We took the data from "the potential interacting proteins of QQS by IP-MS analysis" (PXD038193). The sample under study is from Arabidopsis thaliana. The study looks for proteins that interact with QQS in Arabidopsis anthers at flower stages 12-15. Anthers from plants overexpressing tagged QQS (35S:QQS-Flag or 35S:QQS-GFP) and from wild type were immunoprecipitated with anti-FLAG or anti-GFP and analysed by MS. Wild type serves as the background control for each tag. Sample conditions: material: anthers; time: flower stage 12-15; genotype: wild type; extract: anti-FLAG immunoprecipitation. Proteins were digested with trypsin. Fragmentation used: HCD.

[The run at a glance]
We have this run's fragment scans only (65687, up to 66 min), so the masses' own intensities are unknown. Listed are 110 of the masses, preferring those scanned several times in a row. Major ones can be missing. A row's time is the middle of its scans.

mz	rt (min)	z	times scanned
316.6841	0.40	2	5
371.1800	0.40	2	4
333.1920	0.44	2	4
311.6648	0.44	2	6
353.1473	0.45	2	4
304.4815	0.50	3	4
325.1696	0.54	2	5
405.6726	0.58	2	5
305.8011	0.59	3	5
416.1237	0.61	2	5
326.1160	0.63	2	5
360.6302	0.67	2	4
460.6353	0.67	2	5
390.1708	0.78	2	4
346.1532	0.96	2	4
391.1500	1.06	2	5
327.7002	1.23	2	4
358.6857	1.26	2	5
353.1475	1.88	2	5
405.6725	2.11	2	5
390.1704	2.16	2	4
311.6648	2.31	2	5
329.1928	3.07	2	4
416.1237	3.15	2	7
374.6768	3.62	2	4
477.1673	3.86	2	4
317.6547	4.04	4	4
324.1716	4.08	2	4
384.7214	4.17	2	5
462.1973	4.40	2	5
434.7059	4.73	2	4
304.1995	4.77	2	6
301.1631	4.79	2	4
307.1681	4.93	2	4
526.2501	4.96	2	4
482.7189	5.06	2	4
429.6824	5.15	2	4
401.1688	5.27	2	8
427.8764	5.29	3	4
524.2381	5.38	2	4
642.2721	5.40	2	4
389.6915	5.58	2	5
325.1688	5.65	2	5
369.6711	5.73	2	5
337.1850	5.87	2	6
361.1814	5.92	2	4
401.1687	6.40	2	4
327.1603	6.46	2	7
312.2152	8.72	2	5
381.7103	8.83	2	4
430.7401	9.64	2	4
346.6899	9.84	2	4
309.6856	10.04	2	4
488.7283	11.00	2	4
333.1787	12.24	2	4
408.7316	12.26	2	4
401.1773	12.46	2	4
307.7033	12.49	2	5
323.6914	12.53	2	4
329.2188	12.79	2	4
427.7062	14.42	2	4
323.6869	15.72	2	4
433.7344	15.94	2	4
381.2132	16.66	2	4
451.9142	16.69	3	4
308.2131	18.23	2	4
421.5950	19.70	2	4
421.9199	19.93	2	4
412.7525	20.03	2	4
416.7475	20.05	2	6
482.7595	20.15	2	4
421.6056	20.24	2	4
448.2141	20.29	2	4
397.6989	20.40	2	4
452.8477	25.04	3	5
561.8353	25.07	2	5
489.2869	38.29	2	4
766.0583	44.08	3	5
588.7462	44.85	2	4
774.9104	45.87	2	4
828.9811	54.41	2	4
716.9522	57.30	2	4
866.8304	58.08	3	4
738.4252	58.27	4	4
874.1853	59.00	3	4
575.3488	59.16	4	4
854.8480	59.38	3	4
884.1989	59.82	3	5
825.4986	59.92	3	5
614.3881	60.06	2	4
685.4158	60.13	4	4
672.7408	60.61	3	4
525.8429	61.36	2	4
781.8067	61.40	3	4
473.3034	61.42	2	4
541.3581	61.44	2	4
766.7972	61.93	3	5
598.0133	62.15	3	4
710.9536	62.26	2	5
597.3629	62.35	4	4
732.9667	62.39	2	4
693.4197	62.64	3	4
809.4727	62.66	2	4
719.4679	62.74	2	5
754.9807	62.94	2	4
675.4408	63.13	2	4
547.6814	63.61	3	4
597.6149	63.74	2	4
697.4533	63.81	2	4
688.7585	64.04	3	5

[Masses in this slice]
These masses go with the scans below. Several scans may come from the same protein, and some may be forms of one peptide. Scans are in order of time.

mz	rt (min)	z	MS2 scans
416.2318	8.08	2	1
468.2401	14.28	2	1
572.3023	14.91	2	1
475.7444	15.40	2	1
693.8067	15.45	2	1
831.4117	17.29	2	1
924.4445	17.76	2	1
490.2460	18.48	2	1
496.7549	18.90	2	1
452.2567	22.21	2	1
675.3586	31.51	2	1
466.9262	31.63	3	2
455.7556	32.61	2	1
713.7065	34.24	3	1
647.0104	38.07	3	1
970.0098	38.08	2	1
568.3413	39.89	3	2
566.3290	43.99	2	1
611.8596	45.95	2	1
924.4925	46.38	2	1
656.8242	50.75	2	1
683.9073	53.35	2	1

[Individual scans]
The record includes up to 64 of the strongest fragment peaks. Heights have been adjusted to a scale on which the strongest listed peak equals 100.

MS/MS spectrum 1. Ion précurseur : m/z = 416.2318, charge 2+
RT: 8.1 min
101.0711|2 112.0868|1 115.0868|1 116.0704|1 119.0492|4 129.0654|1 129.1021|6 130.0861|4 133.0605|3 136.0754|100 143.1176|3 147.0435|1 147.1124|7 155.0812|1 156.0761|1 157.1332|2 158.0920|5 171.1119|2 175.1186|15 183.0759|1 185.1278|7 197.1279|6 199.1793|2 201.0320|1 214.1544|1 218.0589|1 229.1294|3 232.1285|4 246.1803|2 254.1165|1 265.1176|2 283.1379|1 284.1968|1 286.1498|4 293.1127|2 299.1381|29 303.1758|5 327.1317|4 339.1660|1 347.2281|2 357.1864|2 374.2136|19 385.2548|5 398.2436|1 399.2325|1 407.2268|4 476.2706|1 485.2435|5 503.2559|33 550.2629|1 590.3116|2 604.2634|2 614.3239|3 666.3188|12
What each peak is: 147.11: y1 +K, 246.18: y2 +V, 347.23: y3 +T, 476.27: y4 +E, 590.31: y5 +N, 129.10: y1-H2O, 130.09: y1-NH3, 339.17: b3-NH3, 101.07: a1, 214.15: a2, 407.23: p-H2O^2+
Match: QLNETVK
Match confidence: strong
Protein: Delta-1-pyrroline-5-carboxylate synthase A (P5CSA, P54887)

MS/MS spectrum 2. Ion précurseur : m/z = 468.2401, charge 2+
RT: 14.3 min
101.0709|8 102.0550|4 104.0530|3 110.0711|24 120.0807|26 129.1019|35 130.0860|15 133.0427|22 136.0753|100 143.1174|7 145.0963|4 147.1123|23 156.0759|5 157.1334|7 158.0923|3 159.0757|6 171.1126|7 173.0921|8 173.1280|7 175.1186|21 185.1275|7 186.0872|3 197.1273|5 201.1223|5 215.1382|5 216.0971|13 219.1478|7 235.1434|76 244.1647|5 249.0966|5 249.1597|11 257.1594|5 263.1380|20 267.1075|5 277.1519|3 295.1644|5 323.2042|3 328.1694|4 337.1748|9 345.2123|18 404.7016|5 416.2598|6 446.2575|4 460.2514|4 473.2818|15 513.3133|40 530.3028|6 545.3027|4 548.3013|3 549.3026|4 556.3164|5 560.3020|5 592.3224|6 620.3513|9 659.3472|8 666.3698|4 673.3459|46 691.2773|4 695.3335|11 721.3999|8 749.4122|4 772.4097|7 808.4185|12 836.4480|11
What each peak is: 175.12: y1 +R, 416.26: y3 +IQ, 513.31: y4 +P, 257.16: y4^2+, 673.35: y5 +C[+57.0215], 337.17: y5^2+, 772.41: y6 +V, 263.14: b2 +YV, 158.09: y1-NH3, 235.14: a2, 101.07: Q immonium, 133.04: C(cam) immonium, 136.08: Y immonium
Match: YVC[+57.0215]PIQR
Match confidence: very strong
Protein: a variant or close relative of Mediator of RNA polymerase II transcription subunit-like protein, putative (DUF1216) (At3g28980, Q9MBG7)

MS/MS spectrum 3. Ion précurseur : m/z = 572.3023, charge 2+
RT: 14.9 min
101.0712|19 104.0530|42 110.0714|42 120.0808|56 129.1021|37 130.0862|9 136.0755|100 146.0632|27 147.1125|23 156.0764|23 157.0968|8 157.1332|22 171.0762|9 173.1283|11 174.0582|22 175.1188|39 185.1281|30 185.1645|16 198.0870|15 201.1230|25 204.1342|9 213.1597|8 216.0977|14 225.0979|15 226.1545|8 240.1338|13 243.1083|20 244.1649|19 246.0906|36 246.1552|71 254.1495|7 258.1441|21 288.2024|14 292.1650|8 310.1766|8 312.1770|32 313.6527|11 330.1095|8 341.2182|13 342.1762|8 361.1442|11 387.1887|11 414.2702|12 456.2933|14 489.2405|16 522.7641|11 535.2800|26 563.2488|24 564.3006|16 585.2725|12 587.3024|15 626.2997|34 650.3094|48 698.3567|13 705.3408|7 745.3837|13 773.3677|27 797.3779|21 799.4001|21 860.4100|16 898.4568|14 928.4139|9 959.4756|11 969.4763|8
What each peak is: 175.12: y1 +R, 246.16: y2 +A, 489.24: y4 +QD, 626.30: y5 +H, 313.65: y5^2+, 773.37: y6 +F, 387.19: y6^2+, 522.76: y9^2+ +GTL, 157.10: b2 +VG, 258.14: b3 +T, 969.48: b9, 240.13: b3-H2O, 129.10: a2, 101.07: Q immonium, 110.07: H immonium, 120.08: F immonium
Match: VGTLFHQDAR
Match confidence: very strong
Protein: Delta-1-pyrroline-5-carboxylate synthase A (P5CSA, P54887)

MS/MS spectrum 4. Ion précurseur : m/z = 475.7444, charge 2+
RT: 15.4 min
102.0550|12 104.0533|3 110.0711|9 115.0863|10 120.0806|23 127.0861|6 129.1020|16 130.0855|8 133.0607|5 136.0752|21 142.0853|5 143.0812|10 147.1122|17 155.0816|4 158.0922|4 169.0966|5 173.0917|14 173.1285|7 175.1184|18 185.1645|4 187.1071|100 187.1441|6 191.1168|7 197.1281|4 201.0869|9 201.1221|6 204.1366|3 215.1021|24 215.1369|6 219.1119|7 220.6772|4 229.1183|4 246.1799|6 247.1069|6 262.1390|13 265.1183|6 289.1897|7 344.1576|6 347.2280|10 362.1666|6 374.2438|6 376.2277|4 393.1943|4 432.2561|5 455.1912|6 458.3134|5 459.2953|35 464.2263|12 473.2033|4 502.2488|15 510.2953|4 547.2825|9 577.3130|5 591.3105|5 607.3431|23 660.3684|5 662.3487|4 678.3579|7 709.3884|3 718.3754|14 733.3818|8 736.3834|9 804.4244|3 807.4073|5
What each peak is: 147.11: y1 +K, 246.18: y2 +V, 347.23: y3 +T, 510.30: y4 +Y, 607.34: y5 +P, 736.38: y6 +E, 215.10: b2 +DV, 129.10: y1-H2O, 130.09: y1-NH3, 718.38: y6-H2O, 187.11: a2, 102.06: E immonium, 136.08: Y immonium
Match: DVEPYTVK
Match confidence: very strong
Protein: Mediator of RNA polymerase II transcription subunit-like protein, putative (DUF1216) (At3g28980, Q9MBG7)

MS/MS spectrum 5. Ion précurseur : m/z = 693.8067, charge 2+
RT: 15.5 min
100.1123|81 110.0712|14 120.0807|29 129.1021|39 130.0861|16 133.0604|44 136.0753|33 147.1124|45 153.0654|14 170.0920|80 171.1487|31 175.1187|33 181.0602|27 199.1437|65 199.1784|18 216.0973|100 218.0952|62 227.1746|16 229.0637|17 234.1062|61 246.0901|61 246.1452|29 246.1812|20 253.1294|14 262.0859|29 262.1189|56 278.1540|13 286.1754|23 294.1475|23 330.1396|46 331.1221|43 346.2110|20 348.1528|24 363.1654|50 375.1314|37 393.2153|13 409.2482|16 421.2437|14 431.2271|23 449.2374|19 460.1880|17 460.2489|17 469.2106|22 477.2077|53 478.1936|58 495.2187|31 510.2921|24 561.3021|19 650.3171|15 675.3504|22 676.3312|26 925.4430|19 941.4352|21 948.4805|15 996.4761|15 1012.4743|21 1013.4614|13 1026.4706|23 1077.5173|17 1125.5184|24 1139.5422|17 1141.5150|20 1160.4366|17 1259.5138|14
What each peak is: 147.11: y1 +K, 294.15: y2 +M[+15.9949], 393.22: y3 +V, 650.32: y5 +EQ, 941.44: y7 +YQ, 1012.47: y8 +A, 1141.52: y9 +E, 246.09: b2 +NM, 375.13: b3 +E, 129.10: y1-H2O, 130.09: y1-NH3, 948.48: y8-CH4SO, 1077.52: y9-CH4SO, 229.06: b2-NH3, 218.10: a2, 136.08: Y immonium
Match: NMEAYQEQVM[+15.9949]K
Match confidence: very strong
Protein: Mediator of RNA polymerase II transcription subunit-like protein, putative (DUF1216) (At3g28980, Q9MBG7)

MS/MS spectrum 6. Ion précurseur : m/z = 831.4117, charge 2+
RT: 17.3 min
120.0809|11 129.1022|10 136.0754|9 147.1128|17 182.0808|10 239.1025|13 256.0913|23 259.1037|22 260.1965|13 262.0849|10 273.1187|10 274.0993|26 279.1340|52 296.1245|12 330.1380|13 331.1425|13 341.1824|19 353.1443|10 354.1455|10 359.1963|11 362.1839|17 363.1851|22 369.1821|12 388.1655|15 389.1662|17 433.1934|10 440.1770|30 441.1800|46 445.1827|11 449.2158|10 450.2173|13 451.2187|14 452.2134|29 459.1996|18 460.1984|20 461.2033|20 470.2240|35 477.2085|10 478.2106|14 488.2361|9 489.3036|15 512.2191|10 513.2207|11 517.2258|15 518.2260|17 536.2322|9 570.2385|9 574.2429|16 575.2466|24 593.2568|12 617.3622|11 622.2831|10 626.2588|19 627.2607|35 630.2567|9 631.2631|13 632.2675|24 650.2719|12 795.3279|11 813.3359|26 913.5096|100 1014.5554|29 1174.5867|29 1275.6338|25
What each peak is: 147.11: y1 +K, 260.20: y2 +I, 489.30: y4 +TQ, 617.36: y5 +Q, 913.51: y8 +PAQ, 1014.56: y9 +T, 1174.59: y10 +C[+57.0215], 1275.63: y11 +T, 488.24: b5, 129.10: y1-H2O, 256.09: b3-H2O, 470.22: b5-H2O, 630.26: b6-H2O
Match: EGSLTC[+57.0215]TPAQQTQIK
Match confidence: very strong
Protein: a variant or close relative of Mediator of RNA polymerase II transcription subunit-like protein, putative (DUF1216) (At3g28980, Q9MBG7)

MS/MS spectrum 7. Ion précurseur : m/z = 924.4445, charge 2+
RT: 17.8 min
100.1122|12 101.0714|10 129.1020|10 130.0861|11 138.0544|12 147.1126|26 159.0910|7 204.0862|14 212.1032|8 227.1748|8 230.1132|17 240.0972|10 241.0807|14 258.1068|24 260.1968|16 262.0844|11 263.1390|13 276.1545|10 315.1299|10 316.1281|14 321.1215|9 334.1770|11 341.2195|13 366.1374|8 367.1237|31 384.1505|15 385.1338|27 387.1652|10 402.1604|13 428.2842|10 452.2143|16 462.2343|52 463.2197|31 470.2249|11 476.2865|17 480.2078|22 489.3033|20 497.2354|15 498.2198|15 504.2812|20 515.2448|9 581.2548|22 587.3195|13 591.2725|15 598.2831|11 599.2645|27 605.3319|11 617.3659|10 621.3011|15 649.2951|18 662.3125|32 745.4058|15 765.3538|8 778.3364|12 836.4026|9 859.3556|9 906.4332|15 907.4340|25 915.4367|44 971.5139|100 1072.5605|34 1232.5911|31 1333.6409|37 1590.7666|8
What each peak is: 147.11: y1 +K, 260.20: y2 +I, 489.30: y4 +TQ, 617.37: y5 +Q, 971.51: y8 +PEQ, 1072.56: y9 +T, 1232.59: y10 +C[+57.0215], 1333.64: y11 +T, 1590.77: y14 +GSL, 258.11: b2 +QE, 315.13: b3 +G, 402.16: b4 +S, 515.24: b5 +L, 129.10: y1-H2O, 130.09: y1-NH3, 240.10: b2-H2O, 241.08: b2-NH3, 384.15: b4-H2O, 385.13: b4-NH3, 497.24: b5-H2O, 498.22: b5-NH3, 598.28: b6-H2O, 599.26: b6-NH3, 859.36: b8-H2O, 101.07: a1, 230.11: a2, 915.44: p-H2O^2+, 262.08: TC[+57.0215] internal
Match: QEGSLTC[+57.0215]TPEQQTQIK
Match confidence: very strong
Protein: a variant or close relative of Mediator of RNA polymerase II transcription subunit-like protein, putative (DUF1216) (At3g28980, Q9MBG7)

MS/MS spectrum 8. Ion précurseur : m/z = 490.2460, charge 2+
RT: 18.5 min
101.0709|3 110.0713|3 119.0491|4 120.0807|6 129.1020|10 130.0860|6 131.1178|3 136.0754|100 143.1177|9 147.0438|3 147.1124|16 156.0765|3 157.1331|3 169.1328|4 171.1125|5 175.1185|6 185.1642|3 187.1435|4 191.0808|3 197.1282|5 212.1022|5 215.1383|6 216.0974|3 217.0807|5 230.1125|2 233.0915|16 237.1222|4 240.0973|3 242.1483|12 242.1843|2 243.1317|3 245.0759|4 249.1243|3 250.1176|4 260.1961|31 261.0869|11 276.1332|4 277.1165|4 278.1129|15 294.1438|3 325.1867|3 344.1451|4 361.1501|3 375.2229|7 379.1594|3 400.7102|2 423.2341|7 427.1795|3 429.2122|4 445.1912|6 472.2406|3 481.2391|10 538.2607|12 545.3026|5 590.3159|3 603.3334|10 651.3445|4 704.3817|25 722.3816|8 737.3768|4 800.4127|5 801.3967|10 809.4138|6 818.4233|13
What each peak is: 175.12: y1 +R, 423.23: y3 +TF, 538.26: y4 +D, 651.34: y5 +I, 722.38: y6 +A, 240.10: b2-H2O, 101.07: a1, 230.11: a2, 481.24: p-H2O^2+, 120.08: F immonium
Match: QEAIDTFR
Match confidence: very strong
Protein: Mediator of RNA polymerase II transcription subunit-like protein, putative (DUF1216) (At3g28980, Q9MBG7)

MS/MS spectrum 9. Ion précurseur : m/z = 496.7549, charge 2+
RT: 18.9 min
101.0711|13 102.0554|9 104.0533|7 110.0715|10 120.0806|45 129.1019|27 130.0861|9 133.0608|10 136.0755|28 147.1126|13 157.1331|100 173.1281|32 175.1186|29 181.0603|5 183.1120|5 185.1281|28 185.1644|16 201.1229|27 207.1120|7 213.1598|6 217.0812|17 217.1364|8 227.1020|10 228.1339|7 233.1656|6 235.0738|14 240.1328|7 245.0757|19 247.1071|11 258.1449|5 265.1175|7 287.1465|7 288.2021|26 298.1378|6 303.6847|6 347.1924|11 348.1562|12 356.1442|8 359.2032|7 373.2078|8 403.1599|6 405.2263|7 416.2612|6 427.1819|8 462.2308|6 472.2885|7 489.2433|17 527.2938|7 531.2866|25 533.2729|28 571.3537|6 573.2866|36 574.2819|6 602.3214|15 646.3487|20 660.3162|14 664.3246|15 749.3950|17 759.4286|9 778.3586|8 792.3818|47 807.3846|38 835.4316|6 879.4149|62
What each peak is: 175.12: y1 +R, 405.23: y3 +VM, 664.32: y5 +MQ, 792.38: y7 +GA, 879.41: y8 +S, 201.12: b2 +IS, 258.14: b3 +G, 183.11: b2-H2O, 240.13: b3-H2O, 173.13: a2, 101.07: Q immonium, 104.05: M immonium
Match: ISGAMQVMR
Match confidence: very strong
Protein: Mediator of RNA polymerase II transcription subunit-like protein, putative (DUF1216) (At3g28980, Q9MBG7)

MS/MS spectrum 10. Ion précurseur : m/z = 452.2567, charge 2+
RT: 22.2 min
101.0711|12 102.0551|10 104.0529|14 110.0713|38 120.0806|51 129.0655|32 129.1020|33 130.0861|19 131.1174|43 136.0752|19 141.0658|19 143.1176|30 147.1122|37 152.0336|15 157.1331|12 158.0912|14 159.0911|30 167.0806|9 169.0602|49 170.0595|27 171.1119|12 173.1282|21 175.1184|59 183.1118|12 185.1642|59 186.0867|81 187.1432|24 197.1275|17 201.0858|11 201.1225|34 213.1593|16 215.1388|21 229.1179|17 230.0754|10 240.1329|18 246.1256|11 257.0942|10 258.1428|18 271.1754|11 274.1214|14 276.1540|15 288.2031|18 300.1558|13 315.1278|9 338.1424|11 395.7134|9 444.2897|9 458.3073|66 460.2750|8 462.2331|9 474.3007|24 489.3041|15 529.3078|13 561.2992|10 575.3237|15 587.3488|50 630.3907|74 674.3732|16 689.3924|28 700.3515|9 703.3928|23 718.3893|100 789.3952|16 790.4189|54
What each peak is: 175.12: y1 +R, 288.20: y2 +I, 444.29: y4 +GV, 575.32: y5 +M, 703.39: y7 +GA, 790.42: y8 +S, 395.71: y8^2+, 201.12: b2 +LS, 258.14: b3 +G, 158.09: y1-NH3, 271.18: y2-NH3, 183.11: b2-H2O, 240.13: b3-H2O, 173.13: a2, 104.05: M immonium
Match: LSGAMGVIR
Match confidence: moderate
Could also be: LC[+57.0215]GVSVIR (very weak)
Protein: a variant or close relative of Mediator of RNA polymerase II transcription subunit-like protein, putative (DUF1216) (At3g28980, Q9MBG7), if the peptide is right

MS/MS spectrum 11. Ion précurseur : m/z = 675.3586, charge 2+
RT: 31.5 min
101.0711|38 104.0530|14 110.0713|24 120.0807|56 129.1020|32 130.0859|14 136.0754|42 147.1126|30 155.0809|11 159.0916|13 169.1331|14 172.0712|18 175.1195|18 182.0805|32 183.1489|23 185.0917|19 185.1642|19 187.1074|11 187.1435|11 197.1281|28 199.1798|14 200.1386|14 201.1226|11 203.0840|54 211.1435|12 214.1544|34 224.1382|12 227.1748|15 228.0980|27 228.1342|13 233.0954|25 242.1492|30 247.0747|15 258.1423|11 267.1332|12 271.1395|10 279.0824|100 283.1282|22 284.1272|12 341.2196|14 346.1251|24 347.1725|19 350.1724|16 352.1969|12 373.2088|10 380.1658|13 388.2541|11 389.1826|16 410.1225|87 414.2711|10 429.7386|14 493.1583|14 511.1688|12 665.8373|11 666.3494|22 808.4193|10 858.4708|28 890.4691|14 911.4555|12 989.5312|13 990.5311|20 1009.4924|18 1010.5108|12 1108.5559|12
What each peak is: 147.11: y1 +K, 388.25: y3 +LQ, 808.42: y7, 1009.49: y9 +NS, 1108.56: y10 +V, 242.15: b2 +QL, 341.22: b3 +V, 129.10: y1-H2O, 130.09: y1-NH3, 258.14: y2-NH3, 224.14: b2-H2O, 101.07: a1, 214.15: a2, 666.35: p-H2O^2+, 120.08: F immonium
Match: QLVNSSFADLQK
Match confidence: moderate
Protein: Delta-1-pyrroline-5-carboxylate synthase A (P5CSA, P54887) (or a close relative), if the peptide is right

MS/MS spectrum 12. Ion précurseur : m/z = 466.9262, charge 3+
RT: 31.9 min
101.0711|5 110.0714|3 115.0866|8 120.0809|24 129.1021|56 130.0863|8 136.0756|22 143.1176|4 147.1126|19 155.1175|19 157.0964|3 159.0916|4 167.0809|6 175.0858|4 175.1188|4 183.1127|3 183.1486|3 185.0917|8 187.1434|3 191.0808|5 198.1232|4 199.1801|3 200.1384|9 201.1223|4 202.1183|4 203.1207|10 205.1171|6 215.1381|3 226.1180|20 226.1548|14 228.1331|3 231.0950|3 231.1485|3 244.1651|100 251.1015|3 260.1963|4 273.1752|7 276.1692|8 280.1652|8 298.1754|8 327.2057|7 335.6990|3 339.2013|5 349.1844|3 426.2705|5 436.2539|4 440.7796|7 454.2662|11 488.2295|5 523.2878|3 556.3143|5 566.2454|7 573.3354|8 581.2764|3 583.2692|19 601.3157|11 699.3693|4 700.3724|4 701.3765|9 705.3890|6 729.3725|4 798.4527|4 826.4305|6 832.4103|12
What each peak is: 147.11: y1 +K, 244.17: y2 +P, 488.23: y4 +ED, 601.32: y5 +I, 729.37: y6 +Q, 826.43: y7 +P, 276.17: b2 +FK, 573.34: b5 +PSL, 335.70: b6^2+ +P, 798.45: b7 +Q, 129.10: y1-H2O, 130.09: y1-NH3, 226.15: y2-H2O, 556.31: b5-NH3, 280.17: PSL-H2O internal, 298.18: PSL internal, 339.20: LPQ internal, 426.27: KPSL internal, 523.29: PSLPQ internal, 583.27: PQIED internal, 101.07: Q immonium, 120.08: F immonium
Match: FKPSLPQIEDPK
Match confidence: very strong
Protein: Mediator of RNA polymerase II transcription subunit-like protein, putative (DUF1216) (At3g28980, Q9MBG7)

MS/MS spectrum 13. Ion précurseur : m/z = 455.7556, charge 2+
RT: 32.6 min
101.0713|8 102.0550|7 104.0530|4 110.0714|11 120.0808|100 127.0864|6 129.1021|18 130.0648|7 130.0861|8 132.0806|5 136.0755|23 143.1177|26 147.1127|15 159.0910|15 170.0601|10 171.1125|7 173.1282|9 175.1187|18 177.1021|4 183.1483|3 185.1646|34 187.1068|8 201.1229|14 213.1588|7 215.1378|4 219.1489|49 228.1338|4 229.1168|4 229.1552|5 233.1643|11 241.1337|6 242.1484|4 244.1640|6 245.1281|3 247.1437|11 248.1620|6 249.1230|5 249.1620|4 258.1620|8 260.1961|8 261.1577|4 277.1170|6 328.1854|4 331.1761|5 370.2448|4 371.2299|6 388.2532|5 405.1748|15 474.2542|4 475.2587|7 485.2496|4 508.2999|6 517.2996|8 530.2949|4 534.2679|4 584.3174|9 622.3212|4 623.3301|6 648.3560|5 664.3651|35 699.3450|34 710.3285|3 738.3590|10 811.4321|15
What each peak is: 147.11: y1 +K, 260.20: y2 +L, 388.25: y3 +Q, 517.30: y4 +E, 664.37: y5 +F, 811.43: y6 +F, 247.14: b2 +VF, 129.10: y1-H2O, 130.09: y1-NH3, 370.24: y3-H2O, 371.23: y3-NH3, 219.15: a2, 405.17: FEQ internal, 101.07: Q immonium, 102.06: E immonium, 120.08: F immonium
Match: VFFEQLK
Match confidence: very strong
Protein: Mediator of RNA polymerase II transcription subunit-like protein, putative (DUF1216) (At3g28980, Q9MBG7)
Probably co-isolated: VIDVFYR [z=2] - 175.12: y1, 213.16: b2, 328.19: b3, 485.25: y3, 584.32: y4, 699.35: y5

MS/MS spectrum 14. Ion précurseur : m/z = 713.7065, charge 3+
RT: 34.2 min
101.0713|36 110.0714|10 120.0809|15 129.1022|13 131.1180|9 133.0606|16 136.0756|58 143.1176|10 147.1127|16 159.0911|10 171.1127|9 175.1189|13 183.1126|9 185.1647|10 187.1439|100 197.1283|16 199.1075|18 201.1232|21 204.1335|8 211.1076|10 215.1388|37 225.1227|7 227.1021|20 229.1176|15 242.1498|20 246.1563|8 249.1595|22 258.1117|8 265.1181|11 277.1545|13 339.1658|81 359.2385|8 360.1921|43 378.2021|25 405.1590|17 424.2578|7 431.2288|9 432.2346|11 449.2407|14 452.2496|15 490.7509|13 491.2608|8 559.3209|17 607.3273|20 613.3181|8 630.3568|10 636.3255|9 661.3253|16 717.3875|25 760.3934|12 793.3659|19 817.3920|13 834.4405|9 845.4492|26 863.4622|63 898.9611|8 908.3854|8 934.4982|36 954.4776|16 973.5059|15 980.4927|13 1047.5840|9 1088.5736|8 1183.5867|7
What each peak is: 147.11: y1 +K, 204.13: y2 +G, 661.33: y6, 760.39: y7 +V, 1088.57: y10 +SQI, 613.32: y11^2+ +H, 834.44: y15^2+, 898.96: y16^2+ +E, 215.14: b2 +TL, 129.10: y1-H2O, 954.48: y17-NH3^2+, 197.13: b2-H2O, 187.14: a2, 101.07: Q immonium, 110.07: H immonium
Match: TLQELDTIHSQIVSQNQGK
Match confidence: very strong
Protein: a variant or close relative of Mediator of RNA polymerase II transcription subunit-like protein, putative (DUF1216) (At3g28980, Q9MBG7)

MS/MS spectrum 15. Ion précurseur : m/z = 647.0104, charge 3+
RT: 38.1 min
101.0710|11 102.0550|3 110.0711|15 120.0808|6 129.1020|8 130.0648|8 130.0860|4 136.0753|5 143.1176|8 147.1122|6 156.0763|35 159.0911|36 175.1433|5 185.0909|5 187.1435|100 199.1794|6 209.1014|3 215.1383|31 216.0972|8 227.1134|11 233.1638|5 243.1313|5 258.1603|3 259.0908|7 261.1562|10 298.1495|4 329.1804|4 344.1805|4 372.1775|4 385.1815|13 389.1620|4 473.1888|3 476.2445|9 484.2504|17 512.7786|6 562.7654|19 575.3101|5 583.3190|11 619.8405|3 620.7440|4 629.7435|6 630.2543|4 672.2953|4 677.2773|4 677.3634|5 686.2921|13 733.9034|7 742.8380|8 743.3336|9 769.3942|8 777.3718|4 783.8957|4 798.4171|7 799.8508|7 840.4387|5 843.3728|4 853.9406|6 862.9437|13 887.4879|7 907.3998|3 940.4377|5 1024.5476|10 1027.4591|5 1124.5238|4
What each peak is: 147.11: y1 +K, 261.16: y2 +N, 476.24: y4 +SQ, 575.31: y5 +V, 887.49: y8 +AQI, 1024.55: y9 +H, 512.78: y9^2+, 619.84: y11^2+ +TI, 677.36: y12^2+ +D, 733.90: y13^2+ +L, 798.42: y14^2+ +E, 862.94: y15^2+ +E, 215.14: b2 +TL, 344.18: b3 +E, 129.10: y1-H2O, 130.09: y1-NH3, 853.94: y15-H2O^2+, 187.14: a2, 209.10: HA internal, 216.10: SQ internal, 243.13: LE internal, 259.09: EE internal, 372.18: LEE internal, 101.07: Q immonium, 102.06: E immonium, 110.07: H immonium
Match: TLEELDTIHAQIVSQNK
Match confidence: very strong
Protein: Mediator of RNA polymerase II transcription subunit-like protein, putative (DUF1216) (At3g28980, Q9MBG7)

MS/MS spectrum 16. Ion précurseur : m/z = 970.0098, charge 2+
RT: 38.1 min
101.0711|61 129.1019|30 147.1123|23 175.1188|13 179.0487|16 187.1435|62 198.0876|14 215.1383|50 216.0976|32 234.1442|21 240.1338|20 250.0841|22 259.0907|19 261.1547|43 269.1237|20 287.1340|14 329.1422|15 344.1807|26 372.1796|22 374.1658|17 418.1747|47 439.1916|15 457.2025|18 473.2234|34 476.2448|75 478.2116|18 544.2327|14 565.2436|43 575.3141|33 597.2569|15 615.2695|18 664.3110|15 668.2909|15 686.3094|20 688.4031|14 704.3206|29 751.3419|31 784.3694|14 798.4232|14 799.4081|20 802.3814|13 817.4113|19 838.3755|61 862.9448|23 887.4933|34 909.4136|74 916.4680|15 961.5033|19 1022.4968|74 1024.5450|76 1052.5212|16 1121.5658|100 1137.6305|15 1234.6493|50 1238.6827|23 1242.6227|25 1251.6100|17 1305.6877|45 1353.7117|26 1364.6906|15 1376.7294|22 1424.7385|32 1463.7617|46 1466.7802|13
The same neutral mass as scan 15, at another charge and at about the same time. The peaks in common include that scan's y1, y2, y4, y5, y8, y9, y14^2+ and y15^2+.
What each peak is: 147.11: y1 +K, 261.15: y2 +N, 476.24: y4 +SQ, 575.31: y5 +V, 688.40: y6 +I, 887.49: y8 +AQ, 1024.55: y9 +H, 1137.63: y10 +I, 1238.68: y11 +T, 1353.71: y12 +D, 1466.78: y13 +L, 798.42: y14^2+ +E, 862.94: y15^2+ +E, 215.14: b2 +TL, 344.18: b3 +E, 473.22: b4 +E, 802.38: b7 +LDT, 1052.52: b9 +IH, 1251.61: b11 +AQ, 1364.69: b12 +I, 1463.76: b13 +V, 129.10: y1-H2O, 784.37: b7-H2O, 187.14: a2, 961.50: p-NH3^2+, 101.07: Q immonium
Match: TLEELDTIHAQIVSQNK
Match confidence: very strong
Protein: Mediator of RNA polymerase II transcription subunit-like protein, putative (DUF1216) (At3g28980, Q9MBG7)
Probably co-isolated: ASQSTSAAIVLASSVSDESK [z=2] - 234.14: y2, 287.13: b3, 374.17: b4, 478.21: y4, 565.24: y5, 664.31: y6, 704.32: b8, 751.34: y7, 838.38: y8, 909.41: y9, 916.47: b10, 1022.50: y10, 1121.57: y11, 1234.65: y12, 1305.69: y13, 1376.73: y14

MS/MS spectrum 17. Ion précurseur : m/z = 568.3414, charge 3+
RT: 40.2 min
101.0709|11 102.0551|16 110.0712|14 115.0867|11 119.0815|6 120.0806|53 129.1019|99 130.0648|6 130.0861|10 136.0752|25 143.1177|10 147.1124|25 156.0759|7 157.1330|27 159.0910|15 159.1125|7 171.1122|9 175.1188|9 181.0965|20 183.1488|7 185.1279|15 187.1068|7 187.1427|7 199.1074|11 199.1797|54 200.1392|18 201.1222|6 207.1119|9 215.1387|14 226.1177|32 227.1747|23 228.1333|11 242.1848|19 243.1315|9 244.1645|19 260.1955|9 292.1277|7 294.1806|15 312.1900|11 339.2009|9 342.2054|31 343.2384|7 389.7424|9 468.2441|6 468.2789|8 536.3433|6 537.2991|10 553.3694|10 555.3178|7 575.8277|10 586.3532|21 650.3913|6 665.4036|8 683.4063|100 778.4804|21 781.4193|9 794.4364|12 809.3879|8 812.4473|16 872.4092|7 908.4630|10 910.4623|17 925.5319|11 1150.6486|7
What each peak is: 147.11: y1 +K, 260.20: y2 +L, 586.35: y5 +PQT, 683.41: y6 +P, 342.21: y6^2+, 812.45: y7 +E, 925.53: y8 +I, 1150.65: y10 +PQ, 575.83: y10^2+, 242.18: b2 +LK, 553.37: b5 +PTL, 778.48: b7 +PQ, 389.74: b7^2+, 129.10: y1-H2O, 130.09: y1-NH3, 794.44: y7-H2O, 536.34: b5-NH3, 294.18: PTL-H2O internal, 312.19: PTL internal, 339.20: LPQ internal, 468.24: PQIE internal, 537.30: PTLPQ internal, 101.07: Q immonium, 102.06: E immonium
Match: LKPTLPQIEPPQTLK
Match confidence: very strong
Protein: a variant or close relative of Mediator of RNA polymerase II transcription subunit-like protein, putative (DUF1216) (At3g28980, Q9MBG7)

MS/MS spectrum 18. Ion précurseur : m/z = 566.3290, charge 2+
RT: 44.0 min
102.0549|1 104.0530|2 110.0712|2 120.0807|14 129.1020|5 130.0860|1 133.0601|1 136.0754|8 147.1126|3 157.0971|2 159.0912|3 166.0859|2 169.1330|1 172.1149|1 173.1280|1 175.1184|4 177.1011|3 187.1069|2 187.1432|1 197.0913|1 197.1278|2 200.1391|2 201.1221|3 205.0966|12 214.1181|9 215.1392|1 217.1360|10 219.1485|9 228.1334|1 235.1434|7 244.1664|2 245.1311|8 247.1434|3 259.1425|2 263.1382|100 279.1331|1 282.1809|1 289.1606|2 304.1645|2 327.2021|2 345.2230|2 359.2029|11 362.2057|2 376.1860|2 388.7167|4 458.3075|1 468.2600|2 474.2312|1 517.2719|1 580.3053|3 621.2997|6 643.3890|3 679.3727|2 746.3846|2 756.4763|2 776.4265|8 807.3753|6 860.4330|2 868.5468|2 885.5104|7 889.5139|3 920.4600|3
What each peak is: 175.12: y1 +R, 345.22: y3 +GL, 458.31: y4 +I, 643.39: y6 +NA, 756.48: y7 +L, 885.51: y8 +E, 247.14: b2 +FV, 376.19: b3 +E, 219.15: a2, 102.05: E immonium, 120.08: F immonium
Match: FVELNAIGLR
Match confidence: strong
Protein: SPX domain-containing membrane protein At1g63010 (At1g63010, Q2V4F9)

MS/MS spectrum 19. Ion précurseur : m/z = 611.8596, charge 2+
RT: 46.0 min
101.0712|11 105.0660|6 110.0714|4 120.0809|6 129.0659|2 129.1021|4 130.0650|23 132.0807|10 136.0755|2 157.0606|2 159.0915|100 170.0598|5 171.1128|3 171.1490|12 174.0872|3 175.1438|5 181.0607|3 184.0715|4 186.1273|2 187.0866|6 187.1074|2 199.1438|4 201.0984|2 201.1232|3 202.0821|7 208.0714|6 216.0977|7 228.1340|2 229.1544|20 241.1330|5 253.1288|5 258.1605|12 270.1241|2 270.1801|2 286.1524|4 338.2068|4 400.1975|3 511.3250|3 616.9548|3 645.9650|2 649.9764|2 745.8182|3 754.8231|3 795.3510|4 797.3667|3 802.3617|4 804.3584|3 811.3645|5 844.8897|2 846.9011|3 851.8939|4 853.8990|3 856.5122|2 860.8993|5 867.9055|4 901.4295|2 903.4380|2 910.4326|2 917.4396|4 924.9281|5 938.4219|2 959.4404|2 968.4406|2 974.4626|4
What each peak is: no ion series assigned
Match: unidentified

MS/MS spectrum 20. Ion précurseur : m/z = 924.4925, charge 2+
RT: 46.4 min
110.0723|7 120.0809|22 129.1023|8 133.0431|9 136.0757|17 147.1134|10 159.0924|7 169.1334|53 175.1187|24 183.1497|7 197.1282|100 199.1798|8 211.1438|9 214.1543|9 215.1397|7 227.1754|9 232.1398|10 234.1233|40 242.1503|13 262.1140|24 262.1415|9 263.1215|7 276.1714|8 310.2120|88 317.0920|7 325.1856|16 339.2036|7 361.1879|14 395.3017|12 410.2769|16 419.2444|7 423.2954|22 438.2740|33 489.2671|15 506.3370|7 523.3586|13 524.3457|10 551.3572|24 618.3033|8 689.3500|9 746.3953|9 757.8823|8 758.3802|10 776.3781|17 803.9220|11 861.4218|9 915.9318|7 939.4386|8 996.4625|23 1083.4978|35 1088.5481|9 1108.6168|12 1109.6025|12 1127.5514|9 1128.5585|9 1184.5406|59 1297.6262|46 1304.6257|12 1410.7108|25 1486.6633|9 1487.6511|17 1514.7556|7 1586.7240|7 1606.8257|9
What each peak is: 147.11: y1 +K, 262.14: y2 +D, 489.27: y4 +NI, 618.30: y5 +E, 689.35: y6 +A, 776.38: y7 +S, 939.44: y8 +Y, 996.46: y9 +G, 1083.50: y10 +S, 1184.54: y11 +T, 1297.63: y12 +I, 1410.71: y13 +I, 1606.83: y15 +PV, 803.92: y15^2+, 242.15: b3 +AGI, 339.20: b4 +P, 438.27: b5 +V, 551.36: b6 +I, 129.10: y1-H2O, 758.38: y7-H2O, 746.40: y14-H2O^2+, 214.15: a3, 410.28: a5, 523.36: a6, 310.21: IPV internal, 423.30: IPVI internal, 524.35: PVIIT internal, 136.08: Y immonium
Match: AGIPVIITSGYSAENIDK
Match confidence: very strong
Protein: Delta-1-pyrroline-5-carboxylate synthase A (P5CSA, P54887)

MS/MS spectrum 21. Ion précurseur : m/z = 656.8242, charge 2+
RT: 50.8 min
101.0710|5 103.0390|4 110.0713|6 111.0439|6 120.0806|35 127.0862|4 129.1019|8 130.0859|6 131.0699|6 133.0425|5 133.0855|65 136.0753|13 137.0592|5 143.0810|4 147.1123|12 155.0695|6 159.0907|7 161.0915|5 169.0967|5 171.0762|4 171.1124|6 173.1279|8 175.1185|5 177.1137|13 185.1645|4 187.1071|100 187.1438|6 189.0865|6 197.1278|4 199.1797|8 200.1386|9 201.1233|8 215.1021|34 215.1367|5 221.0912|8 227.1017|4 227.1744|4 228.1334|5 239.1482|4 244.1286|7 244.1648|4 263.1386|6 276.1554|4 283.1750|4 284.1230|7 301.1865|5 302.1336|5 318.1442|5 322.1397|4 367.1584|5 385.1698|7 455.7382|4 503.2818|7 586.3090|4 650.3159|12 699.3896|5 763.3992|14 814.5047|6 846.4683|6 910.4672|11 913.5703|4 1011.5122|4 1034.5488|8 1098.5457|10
What each peak is: 147.11: y1 +K, 276.16: y2 +E, 503.28: y4 +NL, 650.32: y5 +M[+15.9949], 763.40: y6 +I, 910.47: y7 +F, 455.74: y7^2+, 1011.51: y8 +T, 1098.55: y9 +S, 215.10: b2 +DV, 302.13: b3 +S, 129.10: y1-H2O, 130.09: y1-NH3, 846.47: y7-CH4SO, 1034.55: y9-CH4SO, 284.12: b3-H2O, 385.17: b4-H2O, 187.11: a2, 161.09: ST-CO internal, 171.08: ST-H2O internal, 189.09: ST internal, 200.14: NL-CO internal, 228.13: NL internal, 120.08: F immonium
Match: DVSTFIM[+15.9949]NLEK
Match confidence: very strong
Protein: Mediator of RNA polymerase II transcription subunit-like protein, putative (DUF1216) (At3g28980, Q9MBG7)

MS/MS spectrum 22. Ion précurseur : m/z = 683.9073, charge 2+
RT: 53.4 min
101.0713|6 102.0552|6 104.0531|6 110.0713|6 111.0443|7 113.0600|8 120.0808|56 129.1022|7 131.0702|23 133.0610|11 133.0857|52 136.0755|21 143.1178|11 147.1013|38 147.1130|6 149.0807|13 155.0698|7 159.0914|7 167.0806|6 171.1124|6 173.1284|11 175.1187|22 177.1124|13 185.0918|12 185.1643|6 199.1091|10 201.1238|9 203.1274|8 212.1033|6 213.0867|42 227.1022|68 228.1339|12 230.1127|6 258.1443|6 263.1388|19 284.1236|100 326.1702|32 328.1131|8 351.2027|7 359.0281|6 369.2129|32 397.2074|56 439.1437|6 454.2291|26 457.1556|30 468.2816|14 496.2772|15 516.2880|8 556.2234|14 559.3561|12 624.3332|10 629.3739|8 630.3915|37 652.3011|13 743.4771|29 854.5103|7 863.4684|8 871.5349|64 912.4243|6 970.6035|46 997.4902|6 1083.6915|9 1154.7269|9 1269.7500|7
What each peak is: 175.12: y1 +R, 559.36: y5, 630.39: y6 +A, 743.48: y7 +I, 871.53: y8 +Q, 970.60: y9 +V, 1083.69: y10 +L, 1154.73: y11 +A, 1269.75: y12 +D, 213.09: b2 +PD, 284.12: b3 +A, 397.21: b4 +L, 496.28: b5 +V, 624.33: b6 +Q, 854.51: y8-NH3, 185.09: a2, 369.21: a4, 468.28: a5, 173.13: SL-CO internal, 201.12: SL internal, 228.13: VQ internal, 101.07: Q immonium
Match: PDALVQIASLAIR
Match confidence: very strong
Protein: Delta-1-pyrroline-5-carboxylate synthase A (P5CSA, P54887) (or a close relative)

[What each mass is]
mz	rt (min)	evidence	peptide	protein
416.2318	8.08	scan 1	QLNETVK	P5CSA
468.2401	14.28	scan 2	YVC[+57.0215]PIQR	a variant or close relative of Mediator of RNA polymerase II transcription subunit-like protein, putative (DUF1216) (Q9MBG7)
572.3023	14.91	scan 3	VGTLFHQDAR	P5CSA
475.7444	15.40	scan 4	DVEPYTVK	Mediator of RNA polymerase II transcription subunit-like protein, putative (DUF1216) (Q9MBG7)
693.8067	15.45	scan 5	NMEAYQEQVM[+15.9949]K	Mediator of RNA polymerase II transcription subunit-like protein, putative (DUF1216) (Q9MBG7)
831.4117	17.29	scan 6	EGSLTC[+57.0215]TPAQQTQIK	a variant or close relative of Mediator of RNA polymerase II transcription subunit-like protein, putative (DUF1216) (Q9MBG7)
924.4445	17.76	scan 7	QEGSLTC[+57.0215]TPEQQTQIK	a variant or close relative of Mediator of RNA polymerase II transcription subunit-like protein, putative (DUF1216) (Q9MBG7)
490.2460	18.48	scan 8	QEAIDTFR	Mediator of RNA polymerase II transcription subunit-like protein, putative (DUF1216) (Q9MBG7)
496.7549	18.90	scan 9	ISGAMQVMR	Mediator of RNA polymerase II transcription subunit-like protein, putative (DUF1216) (Q9MBG7)
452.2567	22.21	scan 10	LSGAMGVIR (uncertain)	a variant or close relative of Mediator of RNA polymerase II transcription subunit-like protein, putative (DUF1216) (Q9MBG7), if the peptide is right
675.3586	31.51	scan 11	QLVNSSFADLQK (uncertain)	P5CSA (or a close relative), if the peptide is right
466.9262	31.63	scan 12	FKPSLPQIEDPK	Mediator of RNA polymerase II transcription subunit-like protein, putative (DUF1216) (Q9MBG7)
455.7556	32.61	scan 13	VFFEQLK	Mediator of RNA polymerase II transcription subunit-like protein, putative (DUF1216) (Q9MBG7)
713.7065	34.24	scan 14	TLQELDTIHSQIVSQNQGK	a variant or close relative of Mediator of RNA polymerase II transcription subunit-like protein, putative (DUF1216) (Q9MBG7)
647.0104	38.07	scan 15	TLEELDTIHAQIVSQNK	Mediator of RNA polymerase II transcription subunit-like protein, putative (DUF1216) (Q9MBG7)
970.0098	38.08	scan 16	TLEELDTIHAQIVSQNK	Mediator of RNA polymerase II transcription subunit-like protein, putative (DUF1216) (Q9MBG7)
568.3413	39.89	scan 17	LKPTLPQIEPPQTLK	a variant or close relative of Mediator of RNA polymerase II transcription subunit-like protein, putative (DUF1216) (Q9MBG7)
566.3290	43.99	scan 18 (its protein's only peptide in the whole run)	FVELNAIGLR	At1g63010 (rests on one peptide)
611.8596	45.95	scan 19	not assigned	-
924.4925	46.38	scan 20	AGIPVIITSGYSAENIDK	P5CSA
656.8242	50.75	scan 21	DVSTFIM[+15.9949]NLEK	Mediator of RNA polymerase II transcription subunit-like protein, putative (DUF1216) (Q9MBG7)
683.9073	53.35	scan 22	PDALVQIASLAIR	P5CSA (or a close relative)

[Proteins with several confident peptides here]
- Scans 1, 3, 20 and 22: 4 peptides of Delta-1-pyrroline-5-carboxylate synthase A (P5CSA, P54887). These scans cover residues 136-142, 252-269, 276-285 and 416-428 of its 717 residues. 1 of the peptides could also come from a close relative. Scan 11 may belong here too.
- Scans 2, 4, 5, 6, 7, 8, 9, 12, 13, 14, 15, 16, 17 and 21: 13 peptides of Mediator of RNA polymerase II transcription subunit-like protein, putative (DUF1216) (At3g28980, Q9MBG7) or of its close relatives. Scan 10 may belong here too.